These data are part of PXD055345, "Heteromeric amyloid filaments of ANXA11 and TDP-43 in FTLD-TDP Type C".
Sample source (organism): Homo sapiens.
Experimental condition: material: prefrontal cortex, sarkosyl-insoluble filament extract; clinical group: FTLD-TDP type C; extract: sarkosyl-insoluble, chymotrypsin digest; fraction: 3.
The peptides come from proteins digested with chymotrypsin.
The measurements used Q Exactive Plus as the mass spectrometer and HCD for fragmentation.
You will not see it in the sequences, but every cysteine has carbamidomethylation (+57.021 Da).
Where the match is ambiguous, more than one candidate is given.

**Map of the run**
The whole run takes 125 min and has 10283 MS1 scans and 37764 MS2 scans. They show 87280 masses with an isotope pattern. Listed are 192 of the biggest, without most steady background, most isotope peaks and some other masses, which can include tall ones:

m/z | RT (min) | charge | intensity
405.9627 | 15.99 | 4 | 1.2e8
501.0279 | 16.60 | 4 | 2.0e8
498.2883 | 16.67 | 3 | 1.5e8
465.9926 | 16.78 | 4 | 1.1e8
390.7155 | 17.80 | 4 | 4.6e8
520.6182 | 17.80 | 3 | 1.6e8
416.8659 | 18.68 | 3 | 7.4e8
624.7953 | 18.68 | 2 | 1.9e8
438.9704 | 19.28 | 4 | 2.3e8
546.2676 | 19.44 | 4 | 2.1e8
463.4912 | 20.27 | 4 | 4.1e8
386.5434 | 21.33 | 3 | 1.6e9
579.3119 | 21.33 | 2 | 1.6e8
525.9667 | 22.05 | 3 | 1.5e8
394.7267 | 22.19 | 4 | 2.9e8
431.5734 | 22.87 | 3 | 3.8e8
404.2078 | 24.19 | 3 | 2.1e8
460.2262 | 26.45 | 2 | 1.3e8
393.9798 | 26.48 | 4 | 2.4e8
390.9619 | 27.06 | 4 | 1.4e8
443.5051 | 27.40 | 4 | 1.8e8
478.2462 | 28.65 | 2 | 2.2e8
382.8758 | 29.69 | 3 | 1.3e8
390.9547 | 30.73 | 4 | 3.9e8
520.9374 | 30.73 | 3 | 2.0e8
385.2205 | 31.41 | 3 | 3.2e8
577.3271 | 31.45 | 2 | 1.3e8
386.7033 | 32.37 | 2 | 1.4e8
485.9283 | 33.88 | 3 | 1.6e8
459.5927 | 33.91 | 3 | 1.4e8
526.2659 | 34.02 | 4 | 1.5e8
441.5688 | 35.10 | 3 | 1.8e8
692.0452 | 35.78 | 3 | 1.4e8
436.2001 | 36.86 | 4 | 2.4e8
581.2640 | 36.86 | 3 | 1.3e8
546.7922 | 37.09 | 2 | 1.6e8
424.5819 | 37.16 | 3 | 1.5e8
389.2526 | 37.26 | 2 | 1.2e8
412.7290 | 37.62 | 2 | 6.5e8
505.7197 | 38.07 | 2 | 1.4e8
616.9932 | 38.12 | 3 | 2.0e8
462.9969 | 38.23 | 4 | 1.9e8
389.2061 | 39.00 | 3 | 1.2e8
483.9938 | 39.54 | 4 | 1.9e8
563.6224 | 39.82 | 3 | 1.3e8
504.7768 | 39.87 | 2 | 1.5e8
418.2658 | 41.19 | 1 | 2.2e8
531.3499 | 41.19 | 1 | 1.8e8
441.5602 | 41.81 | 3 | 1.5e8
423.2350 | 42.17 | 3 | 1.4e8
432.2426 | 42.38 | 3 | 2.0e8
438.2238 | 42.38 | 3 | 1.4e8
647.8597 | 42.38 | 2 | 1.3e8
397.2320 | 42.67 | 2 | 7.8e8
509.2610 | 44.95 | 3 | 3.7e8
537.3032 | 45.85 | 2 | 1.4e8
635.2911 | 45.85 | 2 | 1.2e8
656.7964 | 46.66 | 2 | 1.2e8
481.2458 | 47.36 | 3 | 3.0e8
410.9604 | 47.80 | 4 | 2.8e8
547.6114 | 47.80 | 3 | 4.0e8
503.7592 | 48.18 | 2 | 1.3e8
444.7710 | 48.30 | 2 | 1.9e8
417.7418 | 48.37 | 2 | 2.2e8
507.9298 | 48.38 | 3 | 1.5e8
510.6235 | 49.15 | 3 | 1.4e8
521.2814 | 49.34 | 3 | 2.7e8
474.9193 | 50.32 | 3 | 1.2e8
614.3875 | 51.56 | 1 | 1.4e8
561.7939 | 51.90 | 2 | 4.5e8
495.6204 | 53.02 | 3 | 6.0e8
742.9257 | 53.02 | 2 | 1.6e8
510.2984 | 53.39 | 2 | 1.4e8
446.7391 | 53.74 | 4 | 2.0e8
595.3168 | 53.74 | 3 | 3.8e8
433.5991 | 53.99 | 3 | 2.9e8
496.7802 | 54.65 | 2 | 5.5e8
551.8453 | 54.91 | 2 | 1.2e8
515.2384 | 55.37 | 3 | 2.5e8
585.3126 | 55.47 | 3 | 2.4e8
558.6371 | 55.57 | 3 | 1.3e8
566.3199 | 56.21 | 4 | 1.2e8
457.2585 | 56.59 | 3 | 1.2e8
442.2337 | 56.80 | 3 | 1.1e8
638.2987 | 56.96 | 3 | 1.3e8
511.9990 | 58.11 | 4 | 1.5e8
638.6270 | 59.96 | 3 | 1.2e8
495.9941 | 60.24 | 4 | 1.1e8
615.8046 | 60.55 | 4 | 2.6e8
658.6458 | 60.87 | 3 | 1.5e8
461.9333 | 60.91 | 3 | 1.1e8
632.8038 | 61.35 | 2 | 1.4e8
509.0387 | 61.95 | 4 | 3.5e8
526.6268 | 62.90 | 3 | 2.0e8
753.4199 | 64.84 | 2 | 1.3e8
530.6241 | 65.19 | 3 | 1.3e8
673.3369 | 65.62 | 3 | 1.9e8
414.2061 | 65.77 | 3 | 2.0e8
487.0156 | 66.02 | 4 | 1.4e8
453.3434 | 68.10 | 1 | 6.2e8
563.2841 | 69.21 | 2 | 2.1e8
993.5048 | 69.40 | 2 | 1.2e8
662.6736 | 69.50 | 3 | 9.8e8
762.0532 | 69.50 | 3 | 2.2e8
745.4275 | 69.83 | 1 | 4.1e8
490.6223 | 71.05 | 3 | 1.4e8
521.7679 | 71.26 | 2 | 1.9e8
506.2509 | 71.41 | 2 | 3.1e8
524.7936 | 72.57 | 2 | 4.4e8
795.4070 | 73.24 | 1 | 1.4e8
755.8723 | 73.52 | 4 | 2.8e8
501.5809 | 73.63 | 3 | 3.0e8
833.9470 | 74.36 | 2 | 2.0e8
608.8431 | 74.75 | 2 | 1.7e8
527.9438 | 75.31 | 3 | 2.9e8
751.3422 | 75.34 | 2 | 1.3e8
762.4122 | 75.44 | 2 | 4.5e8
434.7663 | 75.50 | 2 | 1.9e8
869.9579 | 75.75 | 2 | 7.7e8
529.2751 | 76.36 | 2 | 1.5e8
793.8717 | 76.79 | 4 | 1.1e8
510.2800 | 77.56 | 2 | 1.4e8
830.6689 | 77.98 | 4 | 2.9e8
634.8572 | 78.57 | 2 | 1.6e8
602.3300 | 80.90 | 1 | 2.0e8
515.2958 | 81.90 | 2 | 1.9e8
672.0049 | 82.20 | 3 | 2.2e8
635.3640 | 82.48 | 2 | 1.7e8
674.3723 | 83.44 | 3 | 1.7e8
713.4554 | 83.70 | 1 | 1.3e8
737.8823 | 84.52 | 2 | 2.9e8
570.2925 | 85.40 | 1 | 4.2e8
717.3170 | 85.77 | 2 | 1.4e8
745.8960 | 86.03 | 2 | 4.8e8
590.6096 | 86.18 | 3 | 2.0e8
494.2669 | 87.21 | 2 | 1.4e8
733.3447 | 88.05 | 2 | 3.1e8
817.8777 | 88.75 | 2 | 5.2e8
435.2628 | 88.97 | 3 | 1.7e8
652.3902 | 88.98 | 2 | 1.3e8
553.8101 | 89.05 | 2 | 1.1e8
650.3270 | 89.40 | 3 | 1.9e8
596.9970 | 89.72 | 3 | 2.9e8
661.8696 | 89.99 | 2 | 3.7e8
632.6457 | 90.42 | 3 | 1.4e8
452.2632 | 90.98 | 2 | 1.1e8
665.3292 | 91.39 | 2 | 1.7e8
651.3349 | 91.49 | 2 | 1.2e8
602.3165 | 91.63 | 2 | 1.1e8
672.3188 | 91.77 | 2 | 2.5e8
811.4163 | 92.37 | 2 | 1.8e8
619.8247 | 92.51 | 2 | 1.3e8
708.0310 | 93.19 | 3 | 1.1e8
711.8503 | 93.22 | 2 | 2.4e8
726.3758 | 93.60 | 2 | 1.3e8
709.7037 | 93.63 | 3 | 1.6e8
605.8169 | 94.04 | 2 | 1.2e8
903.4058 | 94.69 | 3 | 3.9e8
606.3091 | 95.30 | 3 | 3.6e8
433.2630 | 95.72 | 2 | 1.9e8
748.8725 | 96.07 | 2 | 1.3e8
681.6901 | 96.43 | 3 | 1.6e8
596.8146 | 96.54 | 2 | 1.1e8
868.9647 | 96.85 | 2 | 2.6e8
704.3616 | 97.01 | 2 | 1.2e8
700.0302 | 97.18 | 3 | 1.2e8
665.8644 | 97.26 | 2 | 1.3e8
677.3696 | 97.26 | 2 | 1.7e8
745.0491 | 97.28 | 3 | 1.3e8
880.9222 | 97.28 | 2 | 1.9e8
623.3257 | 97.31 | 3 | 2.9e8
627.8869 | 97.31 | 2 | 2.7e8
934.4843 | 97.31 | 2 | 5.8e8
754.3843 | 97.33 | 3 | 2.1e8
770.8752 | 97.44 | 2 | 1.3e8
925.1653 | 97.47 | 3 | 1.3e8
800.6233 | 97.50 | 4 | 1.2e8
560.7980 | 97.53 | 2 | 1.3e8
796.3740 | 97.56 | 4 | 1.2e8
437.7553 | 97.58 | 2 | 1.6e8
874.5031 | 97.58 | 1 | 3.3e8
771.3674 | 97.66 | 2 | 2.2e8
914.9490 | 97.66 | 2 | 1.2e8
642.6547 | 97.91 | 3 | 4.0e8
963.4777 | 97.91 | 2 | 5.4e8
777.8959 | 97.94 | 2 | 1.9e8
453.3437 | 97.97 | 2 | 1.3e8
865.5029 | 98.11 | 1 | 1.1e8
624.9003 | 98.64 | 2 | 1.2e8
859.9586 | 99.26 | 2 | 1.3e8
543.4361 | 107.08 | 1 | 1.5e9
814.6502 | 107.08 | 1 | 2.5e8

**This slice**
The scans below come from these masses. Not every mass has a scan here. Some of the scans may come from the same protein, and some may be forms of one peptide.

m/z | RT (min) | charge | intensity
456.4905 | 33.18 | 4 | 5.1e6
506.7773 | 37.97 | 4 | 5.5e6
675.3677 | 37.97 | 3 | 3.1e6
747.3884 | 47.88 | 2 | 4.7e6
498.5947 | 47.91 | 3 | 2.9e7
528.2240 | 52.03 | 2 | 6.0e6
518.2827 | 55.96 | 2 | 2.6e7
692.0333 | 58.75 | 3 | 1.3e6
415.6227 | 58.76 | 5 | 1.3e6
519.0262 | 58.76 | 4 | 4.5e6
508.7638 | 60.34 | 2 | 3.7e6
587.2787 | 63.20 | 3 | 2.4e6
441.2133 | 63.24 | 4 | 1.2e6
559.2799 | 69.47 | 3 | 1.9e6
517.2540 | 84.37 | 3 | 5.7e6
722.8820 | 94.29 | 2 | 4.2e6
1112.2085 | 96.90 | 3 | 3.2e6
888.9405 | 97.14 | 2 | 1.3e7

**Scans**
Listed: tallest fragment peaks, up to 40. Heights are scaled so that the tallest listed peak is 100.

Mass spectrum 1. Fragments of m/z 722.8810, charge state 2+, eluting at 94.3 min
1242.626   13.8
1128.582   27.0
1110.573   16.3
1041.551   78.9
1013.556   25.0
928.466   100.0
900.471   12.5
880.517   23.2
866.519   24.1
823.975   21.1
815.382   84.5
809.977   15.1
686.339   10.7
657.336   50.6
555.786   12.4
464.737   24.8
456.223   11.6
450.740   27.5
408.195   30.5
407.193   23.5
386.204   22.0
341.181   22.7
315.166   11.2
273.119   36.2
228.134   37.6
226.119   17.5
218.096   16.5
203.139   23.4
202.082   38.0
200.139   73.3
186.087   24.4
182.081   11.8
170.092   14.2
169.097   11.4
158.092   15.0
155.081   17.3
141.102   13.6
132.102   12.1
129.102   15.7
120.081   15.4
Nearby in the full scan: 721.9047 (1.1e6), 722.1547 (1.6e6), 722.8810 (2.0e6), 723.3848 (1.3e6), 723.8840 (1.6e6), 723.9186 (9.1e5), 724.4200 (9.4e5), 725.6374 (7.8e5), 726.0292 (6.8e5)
Rank 1: NMGRINEILSNAL
Confidence: secure
Protein: Heterogeneous nuclear ribonucleoprotein M (HNRNPM, P52272)
Matched peaks: y1 at 132.102, y2 at 203.139, b6 at 686.339, b7 at 815.382, b7(2+) at 408.195, b8 at 928.466, b8(2+) at 464.737, b9 at 1041.551, b10 at 1128.582, b11 at 1242.626, b12(2+) at 657.336, y4-H2O at 386.204, b8-NH3(2+) at 456.223, b10-H2O at 1110.573, b10-H2O(2+) at 555.786, a2 at 218.096, a8 at 900.471, a9 at 1013.556, int(NA-CO) at 158.092, int(NA) at 186.087, int(IN-CO) at 200.139, int(SN) at 202.082, int(IN) at 228.134, int(SNA) at 273.119, int(LSN) at 315.166

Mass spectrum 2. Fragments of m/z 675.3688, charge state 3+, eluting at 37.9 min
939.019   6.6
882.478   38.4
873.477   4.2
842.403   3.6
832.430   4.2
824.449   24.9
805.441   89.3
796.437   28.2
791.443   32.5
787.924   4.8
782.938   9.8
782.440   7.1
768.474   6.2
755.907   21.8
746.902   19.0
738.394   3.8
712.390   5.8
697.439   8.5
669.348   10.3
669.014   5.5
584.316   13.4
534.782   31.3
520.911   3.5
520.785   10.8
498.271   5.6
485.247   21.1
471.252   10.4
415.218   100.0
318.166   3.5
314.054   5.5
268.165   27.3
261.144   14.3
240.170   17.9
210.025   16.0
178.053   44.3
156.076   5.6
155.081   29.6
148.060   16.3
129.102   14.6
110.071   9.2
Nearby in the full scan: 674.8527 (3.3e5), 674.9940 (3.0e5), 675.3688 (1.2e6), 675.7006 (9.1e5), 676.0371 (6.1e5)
Rank 1: KRGEIIAKQGGGGGGGSVPGIE
Confidence: probable
Protein: Heterogeneous nuclear ribonucleoprotein M (HNRNPM, P52272)
Matched peaks: y1 at 148.060, y2 at 261.144, y3 at 318.166, y4 at 415.218, b6 at 697.439, b7 at 768.474, b16(2+) at 712.390, b17(2+) at 755.907, b18(2+) at 805.441, b20(2+) at 882.478, b21(2+) at 939.019, b17-H2O(2+) at 746.902, b18-H2O(2+) at 796.437, b20-H2O(2+) at 873.477, int(PG) at 155.081, int(PGI) at 268.165

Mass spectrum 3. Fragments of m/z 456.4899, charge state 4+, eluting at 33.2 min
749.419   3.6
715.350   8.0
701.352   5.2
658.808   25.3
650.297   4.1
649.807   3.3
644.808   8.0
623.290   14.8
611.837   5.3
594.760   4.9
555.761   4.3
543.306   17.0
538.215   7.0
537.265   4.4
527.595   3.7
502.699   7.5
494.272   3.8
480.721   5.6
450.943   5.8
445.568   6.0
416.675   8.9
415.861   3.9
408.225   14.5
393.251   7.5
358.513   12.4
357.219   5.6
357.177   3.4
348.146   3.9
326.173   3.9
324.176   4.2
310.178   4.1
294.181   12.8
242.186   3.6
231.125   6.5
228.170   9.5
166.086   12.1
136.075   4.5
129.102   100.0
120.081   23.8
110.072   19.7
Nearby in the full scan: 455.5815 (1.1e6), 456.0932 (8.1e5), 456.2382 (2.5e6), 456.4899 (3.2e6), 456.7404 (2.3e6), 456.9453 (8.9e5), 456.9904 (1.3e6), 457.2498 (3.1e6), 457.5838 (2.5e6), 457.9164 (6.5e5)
Rank 1: unassigned

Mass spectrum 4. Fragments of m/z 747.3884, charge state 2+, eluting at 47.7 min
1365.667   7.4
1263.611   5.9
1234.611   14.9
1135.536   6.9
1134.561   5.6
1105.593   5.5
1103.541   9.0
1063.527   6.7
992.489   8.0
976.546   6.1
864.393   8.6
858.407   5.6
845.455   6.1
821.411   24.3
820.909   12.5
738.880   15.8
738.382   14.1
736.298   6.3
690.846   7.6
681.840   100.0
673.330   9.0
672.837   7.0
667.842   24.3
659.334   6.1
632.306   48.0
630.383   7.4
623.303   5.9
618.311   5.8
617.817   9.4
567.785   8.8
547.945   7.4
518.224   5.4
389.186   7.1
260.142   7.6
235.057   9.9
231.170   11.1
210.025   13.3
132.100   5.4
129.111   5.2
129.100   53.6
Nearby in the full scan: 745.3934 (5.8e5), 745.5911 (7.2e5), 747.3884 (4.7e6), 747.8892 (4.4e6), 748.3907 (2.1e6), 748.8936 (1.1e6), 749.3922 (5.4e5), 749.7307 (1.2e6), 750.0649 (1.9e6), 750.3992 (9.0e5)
Rank 1: KMEESMKKAAEVL
Confidence: secure
Protein: Heterogeneous nuclear ribonucleoprotein M (HNRNPM, P52272)
Matched peaks: y1 at 132.100, y2 at 231.170, y6 at 630.383, y9 at 976.546, y10 at 1105.593, y11(2+) at 617.817, y12 at 1365.667, b2 at 260.142, b3 at 389.186, b4 at 518.224, b6 at 736.298, b7 at 864.393, b8 at 992.489, b9 at 1063.527, b10 at 1134.561, b10(2+) at 567.785, b11 at 1263.611, b11(2+) at 632.306, b12(2+) at 681.840, b11-H2O(2+) at 623.303, b12-H2O(2+) at 672.837, b12-NH3(2+) at 673.330, parent-H2O(2+) at 738.382, parent-NH3(2+) at 738.880

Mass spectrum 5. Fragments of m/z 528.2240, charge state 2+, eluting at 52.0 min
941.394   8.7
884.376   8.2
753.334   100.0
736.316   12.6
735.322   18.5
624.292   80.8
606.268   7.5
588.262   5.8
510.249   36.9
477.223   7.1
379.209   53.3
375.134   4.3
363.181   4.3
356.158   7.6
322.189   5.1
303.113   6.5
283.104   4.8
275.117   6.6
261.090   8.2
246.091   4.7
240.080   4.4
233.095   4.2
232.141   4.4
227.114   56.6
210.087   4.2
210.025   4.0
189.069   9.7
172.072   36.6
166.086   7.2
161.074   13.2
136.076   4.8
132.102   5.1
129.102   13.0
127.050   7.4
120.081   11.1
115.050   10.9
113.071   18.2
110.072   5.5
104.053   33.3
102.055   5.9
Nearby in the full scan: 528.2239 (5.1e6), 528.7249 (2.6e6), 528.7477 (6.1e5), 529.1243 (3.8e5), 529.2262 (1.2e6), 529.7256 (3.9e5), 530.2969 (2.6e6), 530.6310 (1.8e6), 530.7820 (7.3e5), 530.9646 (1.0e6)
Rank 1: GGGMENMGRF
Confidence: secure
Protein: Heterogeneous nuclear ribonucleoprotein M (HNRNPM, P52272)
Matched peaks: y1 at 166.086, y2 at 322.189, y3 at 379.209, y4 at 510.249, y5 at 624.292, y6 at 753.334, y7 at 884.376, y8 at 941.394, b2 at 115.050, b3 at 172.072, b4 at 303.113, y6-H2O at 735.322, a4 at 275.117, int(GM-CO) at 161.074, int(GM) at 189.069, int(ME-CO) at 233.095, int(NM) at 246.091, int(ME) at 261.090, int(MEN) at 375.134, immonium E at 102.055, immonium M at 104.053, immonium F at 120.081

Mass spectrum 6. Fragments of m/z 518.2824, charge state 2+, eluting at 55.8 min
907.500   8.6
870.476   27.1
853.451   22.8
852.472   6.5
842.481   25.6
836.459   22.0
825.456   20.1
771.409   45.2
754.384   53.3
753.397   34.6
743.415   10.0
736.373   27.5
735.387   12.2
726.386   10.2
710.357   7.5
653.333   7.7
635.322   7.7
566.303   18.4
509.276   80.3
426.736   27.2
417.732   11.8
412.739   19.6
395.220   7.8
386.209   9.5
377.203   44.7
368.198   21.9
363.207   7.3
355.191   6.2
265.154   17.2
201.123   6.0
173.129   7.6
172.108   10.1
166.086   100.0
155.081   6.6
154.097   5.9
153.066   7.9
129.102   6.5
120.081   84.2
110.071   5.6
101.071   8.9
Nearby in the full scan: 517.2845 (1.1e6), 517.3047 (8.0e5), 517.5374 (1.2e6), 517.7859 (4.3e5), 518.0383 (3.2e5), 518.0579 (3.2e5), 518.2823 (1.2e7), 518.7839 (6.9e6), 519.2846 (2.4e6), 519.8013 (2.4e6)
Rank 1: QAGRLGSTVF
Confidence: probable
Protein: Heterogeneous nuclear ribonucleoprotein M (HNRNPM, P52272)
Matched peaks: y1 at 166.086, y2 at 265.154, y8 at 836.459, y9 at 907.500, b8 at 771.409, b8(2+) at 386.209, b9 at 870.476, b6-NH3 at 566.303, b7-NH3 at 653.333, b8-H2O at 753.397, b8-NH3 at 754.384, b8-H2O(2+) at 377.203, b9-H2O at 852.472, b9-NH3 at 853.451, b9-H2O(2+) at 426.736, a1 at 101.071, a2 at 172.108, a8 at 743.415, a9 at 842.481, parent-H2O(2+) at 509.276, int(TV-CO) at 173.129, int(TV) at 201.123, immonium F at 120.081

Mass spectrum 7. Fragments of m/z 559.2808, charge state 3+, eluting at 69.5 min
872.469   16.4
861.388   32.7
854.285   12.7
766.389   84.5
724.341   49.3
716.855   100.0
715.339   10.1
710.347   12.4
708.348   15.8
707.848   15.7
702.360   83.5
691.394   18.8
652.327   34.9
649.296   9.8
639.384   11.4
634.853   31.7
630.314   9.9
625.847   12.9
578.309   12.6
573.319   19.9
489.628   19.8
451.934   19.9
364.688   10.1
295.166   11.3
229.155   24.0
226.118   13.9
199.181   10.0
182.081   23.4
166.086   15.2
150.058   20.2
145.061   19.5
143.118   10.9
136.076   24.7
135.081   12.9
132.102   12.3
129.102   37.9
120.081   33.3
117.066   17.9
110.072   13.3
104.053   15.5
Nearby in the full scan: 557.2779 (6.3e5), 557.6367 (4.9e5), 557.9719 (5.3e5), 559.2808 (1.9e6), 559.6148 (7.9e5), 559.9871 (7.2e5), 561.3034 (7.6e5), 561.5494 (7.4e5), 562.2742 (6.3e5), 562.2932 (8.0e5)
Rank 1: GSVERMGSGIERMGPL
Confidence: secure
Protein: Heterogeneous nuclear ribonucleoprotein M (HNRNPM, P52272)
Matched peaks: y1 at 132.102, y2 at 229.155, y5 at 573.319, y6 at 702.360, y8 at 872.469, y13(2+) at 716.855, y14(2+) at 766.389, b2 at 145.061, b9 at 861.388, b12(2+) at 630.314, b14(2+) at 724.341, y13-H2O(2+) at 707.848, y13-NH3(2+) at 708.348, b3-H2O at 226.118, b14-H2O(2+) at 715.339, a2 at 117.066, immonium M at 104.053

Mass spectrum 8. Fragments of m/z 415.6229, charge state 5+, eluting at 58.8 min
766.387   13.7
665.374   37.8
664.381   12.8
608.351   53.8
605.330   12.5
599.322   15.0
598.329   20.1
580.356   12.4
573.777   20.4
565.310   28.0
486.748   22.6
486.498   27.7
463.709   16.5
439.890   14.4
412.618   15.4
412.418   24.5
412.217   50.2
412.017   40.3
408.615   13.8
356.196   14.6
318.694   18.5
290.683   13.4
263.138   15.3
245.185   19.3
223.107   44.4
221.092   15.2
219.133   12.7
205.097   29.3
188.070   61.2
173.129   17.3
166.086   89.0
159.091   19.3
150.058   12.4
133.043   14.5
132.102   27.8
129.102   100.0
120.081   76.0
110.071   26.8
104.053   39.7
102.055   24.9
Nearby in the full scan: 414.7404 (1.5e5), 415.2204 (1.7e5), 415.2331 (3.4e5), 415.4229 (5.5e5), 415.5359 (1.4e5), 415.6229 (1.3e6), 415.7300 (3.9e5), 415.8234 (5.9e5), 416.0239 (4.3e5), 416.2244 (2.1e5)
Rank 1: KMEESMKKAAEVLNKHSL isolated at M+1
Confidence: probable
Protein: Heterogeneous nuclear ribonucleoprotein M (HNRNPM, P52272)
Matched peaks: y1 at 132.102, y2 at 219.133, y3 at 356.196, y5 at 598.329, parent-NH3(5+) at 412.017, immonium E at 102.055, immonium M at 104.053, immonium H at 110.071, parent-NH3(5+) M+1 at 412.217, parent-NH3(5+) M+2 at 412.418, parent-NH3(5+) M+3 at 412.618

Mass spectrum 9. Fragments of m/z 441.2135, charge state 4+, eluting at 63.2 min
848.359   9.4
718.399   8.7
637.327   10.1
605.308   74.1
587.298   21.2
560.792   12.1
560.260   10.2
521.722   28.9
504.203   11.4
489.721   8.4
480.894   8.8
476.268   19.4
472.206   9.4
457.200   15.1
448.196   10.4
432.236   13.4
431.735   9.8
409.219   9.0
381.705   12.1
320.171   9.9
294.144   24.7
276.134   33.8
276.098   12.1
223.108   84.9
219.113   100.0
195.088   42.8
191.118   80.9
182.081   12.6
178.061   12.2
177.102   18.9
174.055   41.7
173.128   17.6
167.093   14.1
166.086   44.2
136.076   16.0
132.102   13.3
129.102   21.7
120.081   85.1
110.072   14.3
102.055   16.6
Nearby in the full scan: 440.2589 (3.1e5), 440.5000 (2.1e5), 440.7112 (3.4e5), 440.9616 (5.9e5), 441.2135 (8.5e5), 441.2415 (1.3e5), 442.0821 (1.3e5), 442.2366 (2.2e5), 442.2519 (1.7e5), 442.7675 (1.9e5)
Rank 1: GHGM(ox)DRVGSEIERMGL isolated at M+2
Confidence: probable
Protein: Heterogeneous nuclear ribonucleoprotein M (HNRNPM, P52272)
Matched peaks: y1 at 132.102, y4 at 476.268, y5 at 605.308, y6 at 718.399, b2 at 195.088, b9(2+) at 457.200, b10(2+) at 521.722, b13(3+) at 480.894, y5-H2O at 587.298, b9-H2O(2+) at 448.196, a2 at 167.093, immonium E at 102.055, immonium H at 110.072

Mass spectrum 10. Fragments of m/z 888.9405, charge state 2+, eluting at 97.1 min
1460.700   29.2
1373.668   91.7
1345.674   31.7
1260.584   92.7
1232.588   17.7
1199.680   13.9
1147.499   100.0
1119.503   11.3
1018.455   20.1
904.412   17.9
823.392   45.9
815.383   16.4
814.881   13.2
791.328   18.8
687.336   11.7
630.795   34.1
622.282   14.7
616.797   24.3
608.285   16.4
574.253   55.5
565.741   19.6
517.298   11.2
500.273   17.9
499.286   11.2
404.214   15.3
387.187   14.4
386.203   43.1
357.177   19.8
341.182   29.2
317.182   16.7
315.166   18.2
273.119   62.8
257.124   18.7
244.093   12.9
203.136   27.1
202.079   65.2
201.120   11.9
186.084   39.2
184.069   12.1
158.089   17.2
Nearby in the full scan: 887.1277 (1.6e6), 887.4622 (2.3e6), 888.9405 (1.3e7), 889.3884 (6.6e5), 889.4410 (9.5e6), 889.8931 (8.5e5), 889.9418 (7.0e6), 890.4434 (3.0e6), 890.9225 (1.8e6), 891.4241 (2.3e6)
Relative to scan 1, the neutral mass is about 332.12 Da heavier. Moved by the same mass, divided by the ion's charge: that scan's b6 to 1018.455 (b10 here), b7 to 1147.499 (b11 here), b7(2+) to 574.253 (b11(2+) here), b8 to 1260.584 (b12 here), b8(2+) to 630.795 (b12(2+) here).
Rank 1: GSGMNMGRINEILSNAL
Confidence: secure
Protein: Heterogeneous nuclear ribonucleoprotein M (HNRNPM, P52272)
Matched peaks: y3 at 317.182, y4 at 404.214, y5 at 517.298, y11 at 1199.680, b8 at 791.328, b9 at 904.412, b10 at 1018.455, b11 at 1147.499, b11(2+) at 574.253, b12 at 1260.584, b12(2+) at 630.795, b13 at 1373.668, b13(2+) at 687.336, b14 at 1460.700, b16(2+) at 823.392, y4-H2O at 386.203, y4-NH3 at 387.187, y5-H2O at 499.286, y5-NH3 at 500.273, b11-NH3(2+) at 565.741, b12-NH3(2+) at 622.282, b16-NH3(2+) at 814.881, a11 at 1119.503, a12 at 1232.588, a13 at 1345.674, int(NE) at 244.093, int(SNA) at 273.119, int(LSN) at 315.166, int(INE) at 357.177, b16-NH3(2+) M+1 at 815.383

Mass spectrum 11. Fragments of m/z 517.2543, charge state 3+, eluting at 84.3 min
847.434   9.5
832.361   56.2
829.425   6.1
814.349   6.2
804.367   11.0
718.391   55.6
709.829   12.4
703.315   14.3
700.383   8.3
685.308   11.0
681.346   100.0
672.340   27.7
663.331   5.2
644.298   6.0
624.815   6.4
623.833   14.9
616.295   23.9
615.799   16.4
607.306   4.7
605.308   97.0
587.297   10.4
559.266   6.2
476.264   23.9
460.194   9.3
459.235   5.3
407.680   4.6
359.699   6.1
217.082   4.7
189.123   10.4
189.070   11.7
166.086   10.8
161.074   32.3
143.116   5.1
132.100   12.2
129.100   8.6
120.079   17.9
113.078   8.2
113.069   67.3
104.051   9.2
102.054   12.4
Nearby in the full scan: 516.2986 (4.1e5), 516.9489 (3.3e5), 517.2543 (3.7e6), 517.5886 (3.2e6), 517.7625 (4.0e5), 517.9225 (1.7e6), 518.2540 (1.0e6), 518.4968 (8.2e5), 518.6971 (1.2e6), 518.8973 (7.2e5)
Rank 1: GMDRVGSEIERMGL
Confidence: secure
Protein: Heterogeneous nuclear ribonucleoprotein M (HNRNPM, P52272)
Matched peaks: y1 at 132.100, y2 at 189.123, y4 at 476.264, y5 at 605.308, y6 at 718.391, y6(2+) at 359.699, y7 at 847.434, y11(2+) at 623.833, y12(2+) at 681.346, b2 at 189.070, b4 at 460.194, b5 at 559.266, b7 at 703.315, b8 at 832.361, b11(2+) at 615.799, b13(2+) at 709.829, y4-NH3 at 459.235, y5-H2O at 587.297, y6-H2O at 700.383, y7-H2O at 829.425, y12-H2O(2+) at 672.340, b7-H2O at 685.308, b8-H2O at 814.349, b8-H2O(2+) at 407.680, a2 at 161.074, a8 at 804.367, int(SE) at 217.082, immonium E at 102.054, immonium M at 104.051, b11(2+) M+1 at 616.295

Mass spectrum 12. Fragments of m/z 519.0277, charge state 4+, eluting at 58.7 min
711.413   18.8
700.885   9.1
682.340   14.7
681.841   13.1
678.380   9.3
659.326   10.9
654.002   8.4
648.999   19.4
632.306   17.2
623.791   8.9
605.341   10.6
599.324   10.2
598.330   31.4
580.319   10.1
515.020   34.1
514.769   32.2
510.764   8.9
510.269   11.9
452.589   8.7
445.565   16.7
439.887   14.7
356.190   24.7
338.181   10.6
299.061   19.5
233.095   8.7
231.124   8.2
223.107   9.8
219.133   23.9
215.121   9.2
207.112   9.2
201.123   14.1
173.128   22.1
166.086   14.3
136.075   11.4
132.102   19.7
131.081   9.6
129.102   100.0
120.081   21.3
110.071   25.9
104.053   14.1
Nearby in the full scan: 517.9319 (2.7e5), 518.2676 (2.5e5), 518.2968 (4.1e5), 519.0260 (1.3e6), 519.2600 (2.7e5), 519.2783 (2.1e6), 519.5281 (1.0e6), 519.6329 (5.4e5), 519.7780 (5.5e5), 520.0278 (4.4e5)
Relative to scan 4, the neutral mass is about 579.32 Da heavier. Recurring here: that scan's b11(2+), b12(2+) and y1.
Rank 1: KMEESMKKAAEVLNKHSL
Confidence: probable
Protein: Heterogeneous nuclear ribonucleoprotein M (HNRNPM, P52272)
Matched peaks: y1 at 132.102, y2 at 219.133, y3 at 356.190, y5 at 598.330, y6 at 711.413, y17(3+) at 648.999, b11(2+) at 632.306, b12(2+) at 681.841, y2-H2O at 201.123, y3-H2O at 338.181, y5-H2O at 580.319, b11-NH3(2+) at 623.791, parent-NH3(4+) at 514.769, immonium M at 104.053, immonium H at 110.071, parent-NH3(4+) M+1 at 515.020, b12(2+) M+1 at 682.340

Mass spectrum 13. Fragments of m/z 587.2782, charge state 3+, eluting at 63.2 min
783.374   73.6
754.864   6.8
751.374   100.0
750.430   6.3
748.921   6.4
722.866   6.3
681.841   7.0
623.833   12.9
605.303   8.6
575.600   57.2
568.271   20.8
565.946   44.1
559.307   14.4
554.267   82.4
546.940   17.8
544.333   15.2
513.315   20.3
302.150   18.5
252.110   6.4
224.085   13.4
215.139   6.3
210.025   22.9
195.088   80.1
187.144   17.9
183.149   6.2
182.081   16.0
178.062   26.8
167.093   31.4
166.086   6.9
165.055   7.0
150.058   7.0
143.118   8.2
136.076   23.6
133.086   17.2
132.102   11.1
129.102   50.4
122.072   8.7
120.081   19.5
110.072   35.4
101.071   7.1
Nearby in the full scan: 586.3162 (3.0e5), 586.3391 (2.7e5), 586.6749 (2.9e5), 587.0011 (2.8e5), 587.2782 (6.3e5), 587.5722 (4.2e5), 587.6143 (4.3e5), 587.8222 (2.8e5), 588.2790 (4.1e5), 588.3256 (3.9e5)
Relative to scan 11, the neutral mass is about 210.07 Da heavier. Recurring here: that scan's y1, y5 and y11(2+).
Rank 1: GHGM(ox)DRVGSEIERMGL
Confidence: probable
Protein: Heterogeneous nuclear ribonucleoprotein M (HNRNPM, P52272)
Matched peaks: y1 at 132.102, y5 at 605.303, y11(2+) at 623.833, y13(2+) at 754.864, y14(2+) at 783.374, y15(3+) at 568.271, b2 at 195.088, b3 at 252.110, y13-CH4SO(2+) at 722.866, y14-CH4SO(2+) at 751.374, a2 at 167.093, parent-CH4SO(3+) at 565.946, immonium H at 110.072

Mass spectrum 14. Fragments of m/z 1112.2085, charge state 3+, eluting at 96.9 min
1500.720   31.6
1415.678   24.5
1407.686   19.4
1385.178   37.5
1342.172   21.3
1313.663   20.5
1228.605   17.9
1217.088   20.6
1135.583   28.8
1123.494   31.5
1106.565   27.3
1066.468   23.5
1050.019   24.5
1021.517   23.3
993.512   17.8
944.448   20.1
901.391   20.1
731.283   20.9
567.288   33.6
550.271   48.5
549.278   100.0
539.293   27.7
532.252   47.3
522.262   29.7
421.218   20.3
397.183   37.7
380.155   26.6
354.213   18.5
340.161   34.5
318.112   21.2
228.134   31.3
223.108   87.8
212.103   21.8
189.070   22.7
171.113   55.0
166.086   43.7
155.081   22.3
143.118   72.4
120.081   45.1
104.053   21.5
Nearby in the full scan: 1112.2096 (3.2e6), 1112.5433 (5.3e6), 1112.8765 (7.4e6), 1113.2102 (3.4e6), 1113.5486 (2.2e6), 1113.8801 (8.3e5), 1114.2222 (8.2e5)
Rank 1: GLGPGGQPIDANHLNKGIGMGNIGPAGMGMEGIGF
Confidence: probable
Protein: Heterogeneous nuclear ribonucleoprotein M (HNRNPM, P52272)
Matched peaks: y1 at 166.086, y2 at 223.108, y11 at 1066.468, y12 at 1123.494, b2 at 171.113, b3 at 228.134, b7 at 567.288, b22(2+) at 1050.019, b23(2+) at 1106.565, b6-H2O at 421.218, b7-H2O at 549.278, a2 at 143.118, a7 at 539.293, int(GP) at 155.081, int(GM) at 189.070, int(GPG) at 212.103, int(GME) at 318.112, int(PGGQ) at 340.161, immonium M at 104.053, immonium F at 120.081

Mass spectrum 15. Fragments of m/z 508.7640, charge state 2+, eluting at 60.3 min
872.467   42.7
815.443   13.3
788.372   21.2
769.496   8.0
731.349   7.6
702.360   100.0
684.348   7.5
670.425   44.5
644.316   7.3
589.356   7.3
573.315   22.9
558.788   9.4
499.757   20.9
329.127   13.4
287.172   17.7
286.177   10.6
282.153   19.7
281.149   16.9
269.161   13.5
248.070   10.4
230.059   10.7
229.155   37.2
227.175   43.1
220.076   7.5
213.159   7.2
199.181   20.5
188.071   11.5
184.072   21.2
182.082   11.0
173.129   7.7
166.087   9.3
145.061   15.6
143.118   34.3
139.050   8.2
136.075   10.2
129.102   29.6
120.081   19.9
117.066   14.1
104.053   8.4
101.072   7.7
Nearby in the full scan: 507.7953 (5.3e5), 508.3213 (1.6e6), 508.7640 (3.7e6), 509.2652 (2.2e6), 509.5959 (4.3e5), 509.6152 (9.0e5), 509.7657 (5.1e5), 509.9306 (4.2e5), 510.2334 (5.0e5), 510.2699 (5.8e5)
Relative to scan 7, this peptide measures about 659.31 Da lighter. Shared peaks include that scan's b2, y2, y5, y6 and y8.
Rank 1: GSGIERMGPL
Confidence: secure
Protein: Heterogeneous nuclear ribonucleoprotein M (HNRNPM, P52272)
Matched peaks: y2 at 229.155, y3 at 286.177, y5 at 573.315, y6 at 702.360, y7 at 815.443, y8 at 872.467, b2 at 145.061, b7 at 731.349, b8 at 788.372, y6-H2O at 684.348, b3-H2O at 184.072, a2 at 117.066, parent-H2O(2+) at 499.757, immonium M at 104.053

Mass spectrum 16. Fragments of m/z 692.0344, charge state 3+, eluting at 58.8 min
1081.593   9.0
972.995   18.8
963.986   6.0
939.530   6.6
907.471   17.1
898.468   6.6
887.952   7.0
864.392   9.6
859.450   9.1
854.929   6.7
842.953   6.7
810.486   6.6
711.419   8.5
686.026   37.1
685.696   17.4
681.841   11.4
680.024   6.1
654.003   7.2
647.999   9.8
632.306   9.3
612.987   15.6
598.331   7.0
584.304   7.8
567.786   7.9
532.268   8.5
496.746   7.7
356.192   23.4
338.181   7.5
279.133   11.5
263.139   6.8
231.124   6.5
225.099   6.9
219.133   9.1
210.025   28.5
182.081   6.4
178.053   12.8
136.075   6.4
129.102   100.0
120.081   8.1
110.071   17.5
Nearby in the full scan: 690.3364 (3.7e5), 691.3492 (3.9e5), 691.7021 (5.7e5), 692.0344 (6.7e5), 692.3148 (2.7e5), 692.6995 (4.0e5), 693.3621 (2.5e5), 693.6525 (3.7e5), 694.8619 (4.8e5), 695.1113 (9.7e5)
Rank 1: KMEESMKKAAEVLNKHSL isolated at M+1
Confidence: secure
Protein: Heterogeneous nuclear ribonucleoprotein M (HNRNPM, P52272)
Matched peaks: y2 at 219.133, y3 at 356.192, y5 at 598.331, y6 at 711.419, y7 at 810.486, y8 at 939.530, y10 at 1081.593, y15(2+) at 842.953, y16(2+) at 907.471, y17(2+) at 972.995, b7 at 864.392, b8(2+) at 496.746, b9(2+) at 532.268, b10(2+) at 567.786, b11(2+) at 632.306, b12(2+) at 681.841, b15(2+) at 859.450, y3-H2O at 338.181, y16-H2O(2+) at 898.468, y17-H2O(2+) at 963.986, parent-H2O(3+) at 685.696, parent-NH3(3+) at 686.026, int(HS) at 225.099, immonium H at 110.071

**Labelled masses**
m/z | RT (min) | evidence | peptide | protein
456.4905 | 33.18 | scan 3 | unassigned | -
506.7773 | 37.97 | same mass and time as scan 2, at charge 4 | KRGEIIAKQGGGGGGGSVPGIE | HNRNPM
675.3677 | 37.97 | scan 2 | KRGEIIAKQGGGGGGGSVPGIE | HNRNPM
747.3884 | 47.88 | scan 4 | KMEESMKKAAEVL | HNRNPM
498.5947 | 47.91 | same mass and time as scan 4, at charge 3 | KMEESMKKAAEVL | HNRNPM
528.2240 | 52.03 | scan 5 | GGGMENMGRF | HNRNPM
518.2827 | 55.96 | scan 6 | QAGRLGSTVF | HNRNPM
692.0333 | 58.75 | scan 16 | KMEESMKKAAEVLNKHSL isolated at M+1 | HNRNPM
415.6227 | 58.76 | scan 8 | KMEESMKKAAEVLNKHSL isolated at M+1 | HNRNPM
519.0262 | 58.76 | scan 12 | KMEESMKKAAEVLNKHSL | HNRNPM
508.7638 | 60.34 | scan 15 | GSGIERMGPL | HNRNPM
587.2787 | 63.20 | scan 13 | GHGM(ox)DRVGSEIERMGL | HNRNPM
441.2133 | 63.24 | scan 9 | GHGM(ox)DRVGSEIERMGL isolated at M+2 | HNRNPM
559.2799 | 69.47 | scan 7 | GSVERMGSGIERMGPL | HNRNPM
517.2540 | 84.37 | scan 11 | GMDRVGSEIERMGL | HNRNPM
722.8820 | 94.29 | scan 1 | NMGRINEILSNAL | HNRNPM
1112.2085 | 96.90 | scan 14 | GLGPGGQPIDANHLNKGIGMGNIGPAGMGMEGIGF | HNRNPM
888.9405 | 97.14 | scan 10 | GSGMNMGRINEILSNAL | HNRNPM

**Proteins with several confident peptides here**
- Scans 1, 2, 4, 5, 6, 7, 8, 9, 10, 11, 12, 13, 14, 15 and 16: 12 peptides of Heterogeneous nuclear ribonucleoprotein M (HNRNPM, P52272). These scans cover residues 120-137, 198-207, 307-341, 354-402, 424-439 and 445-460 of its 730 residues.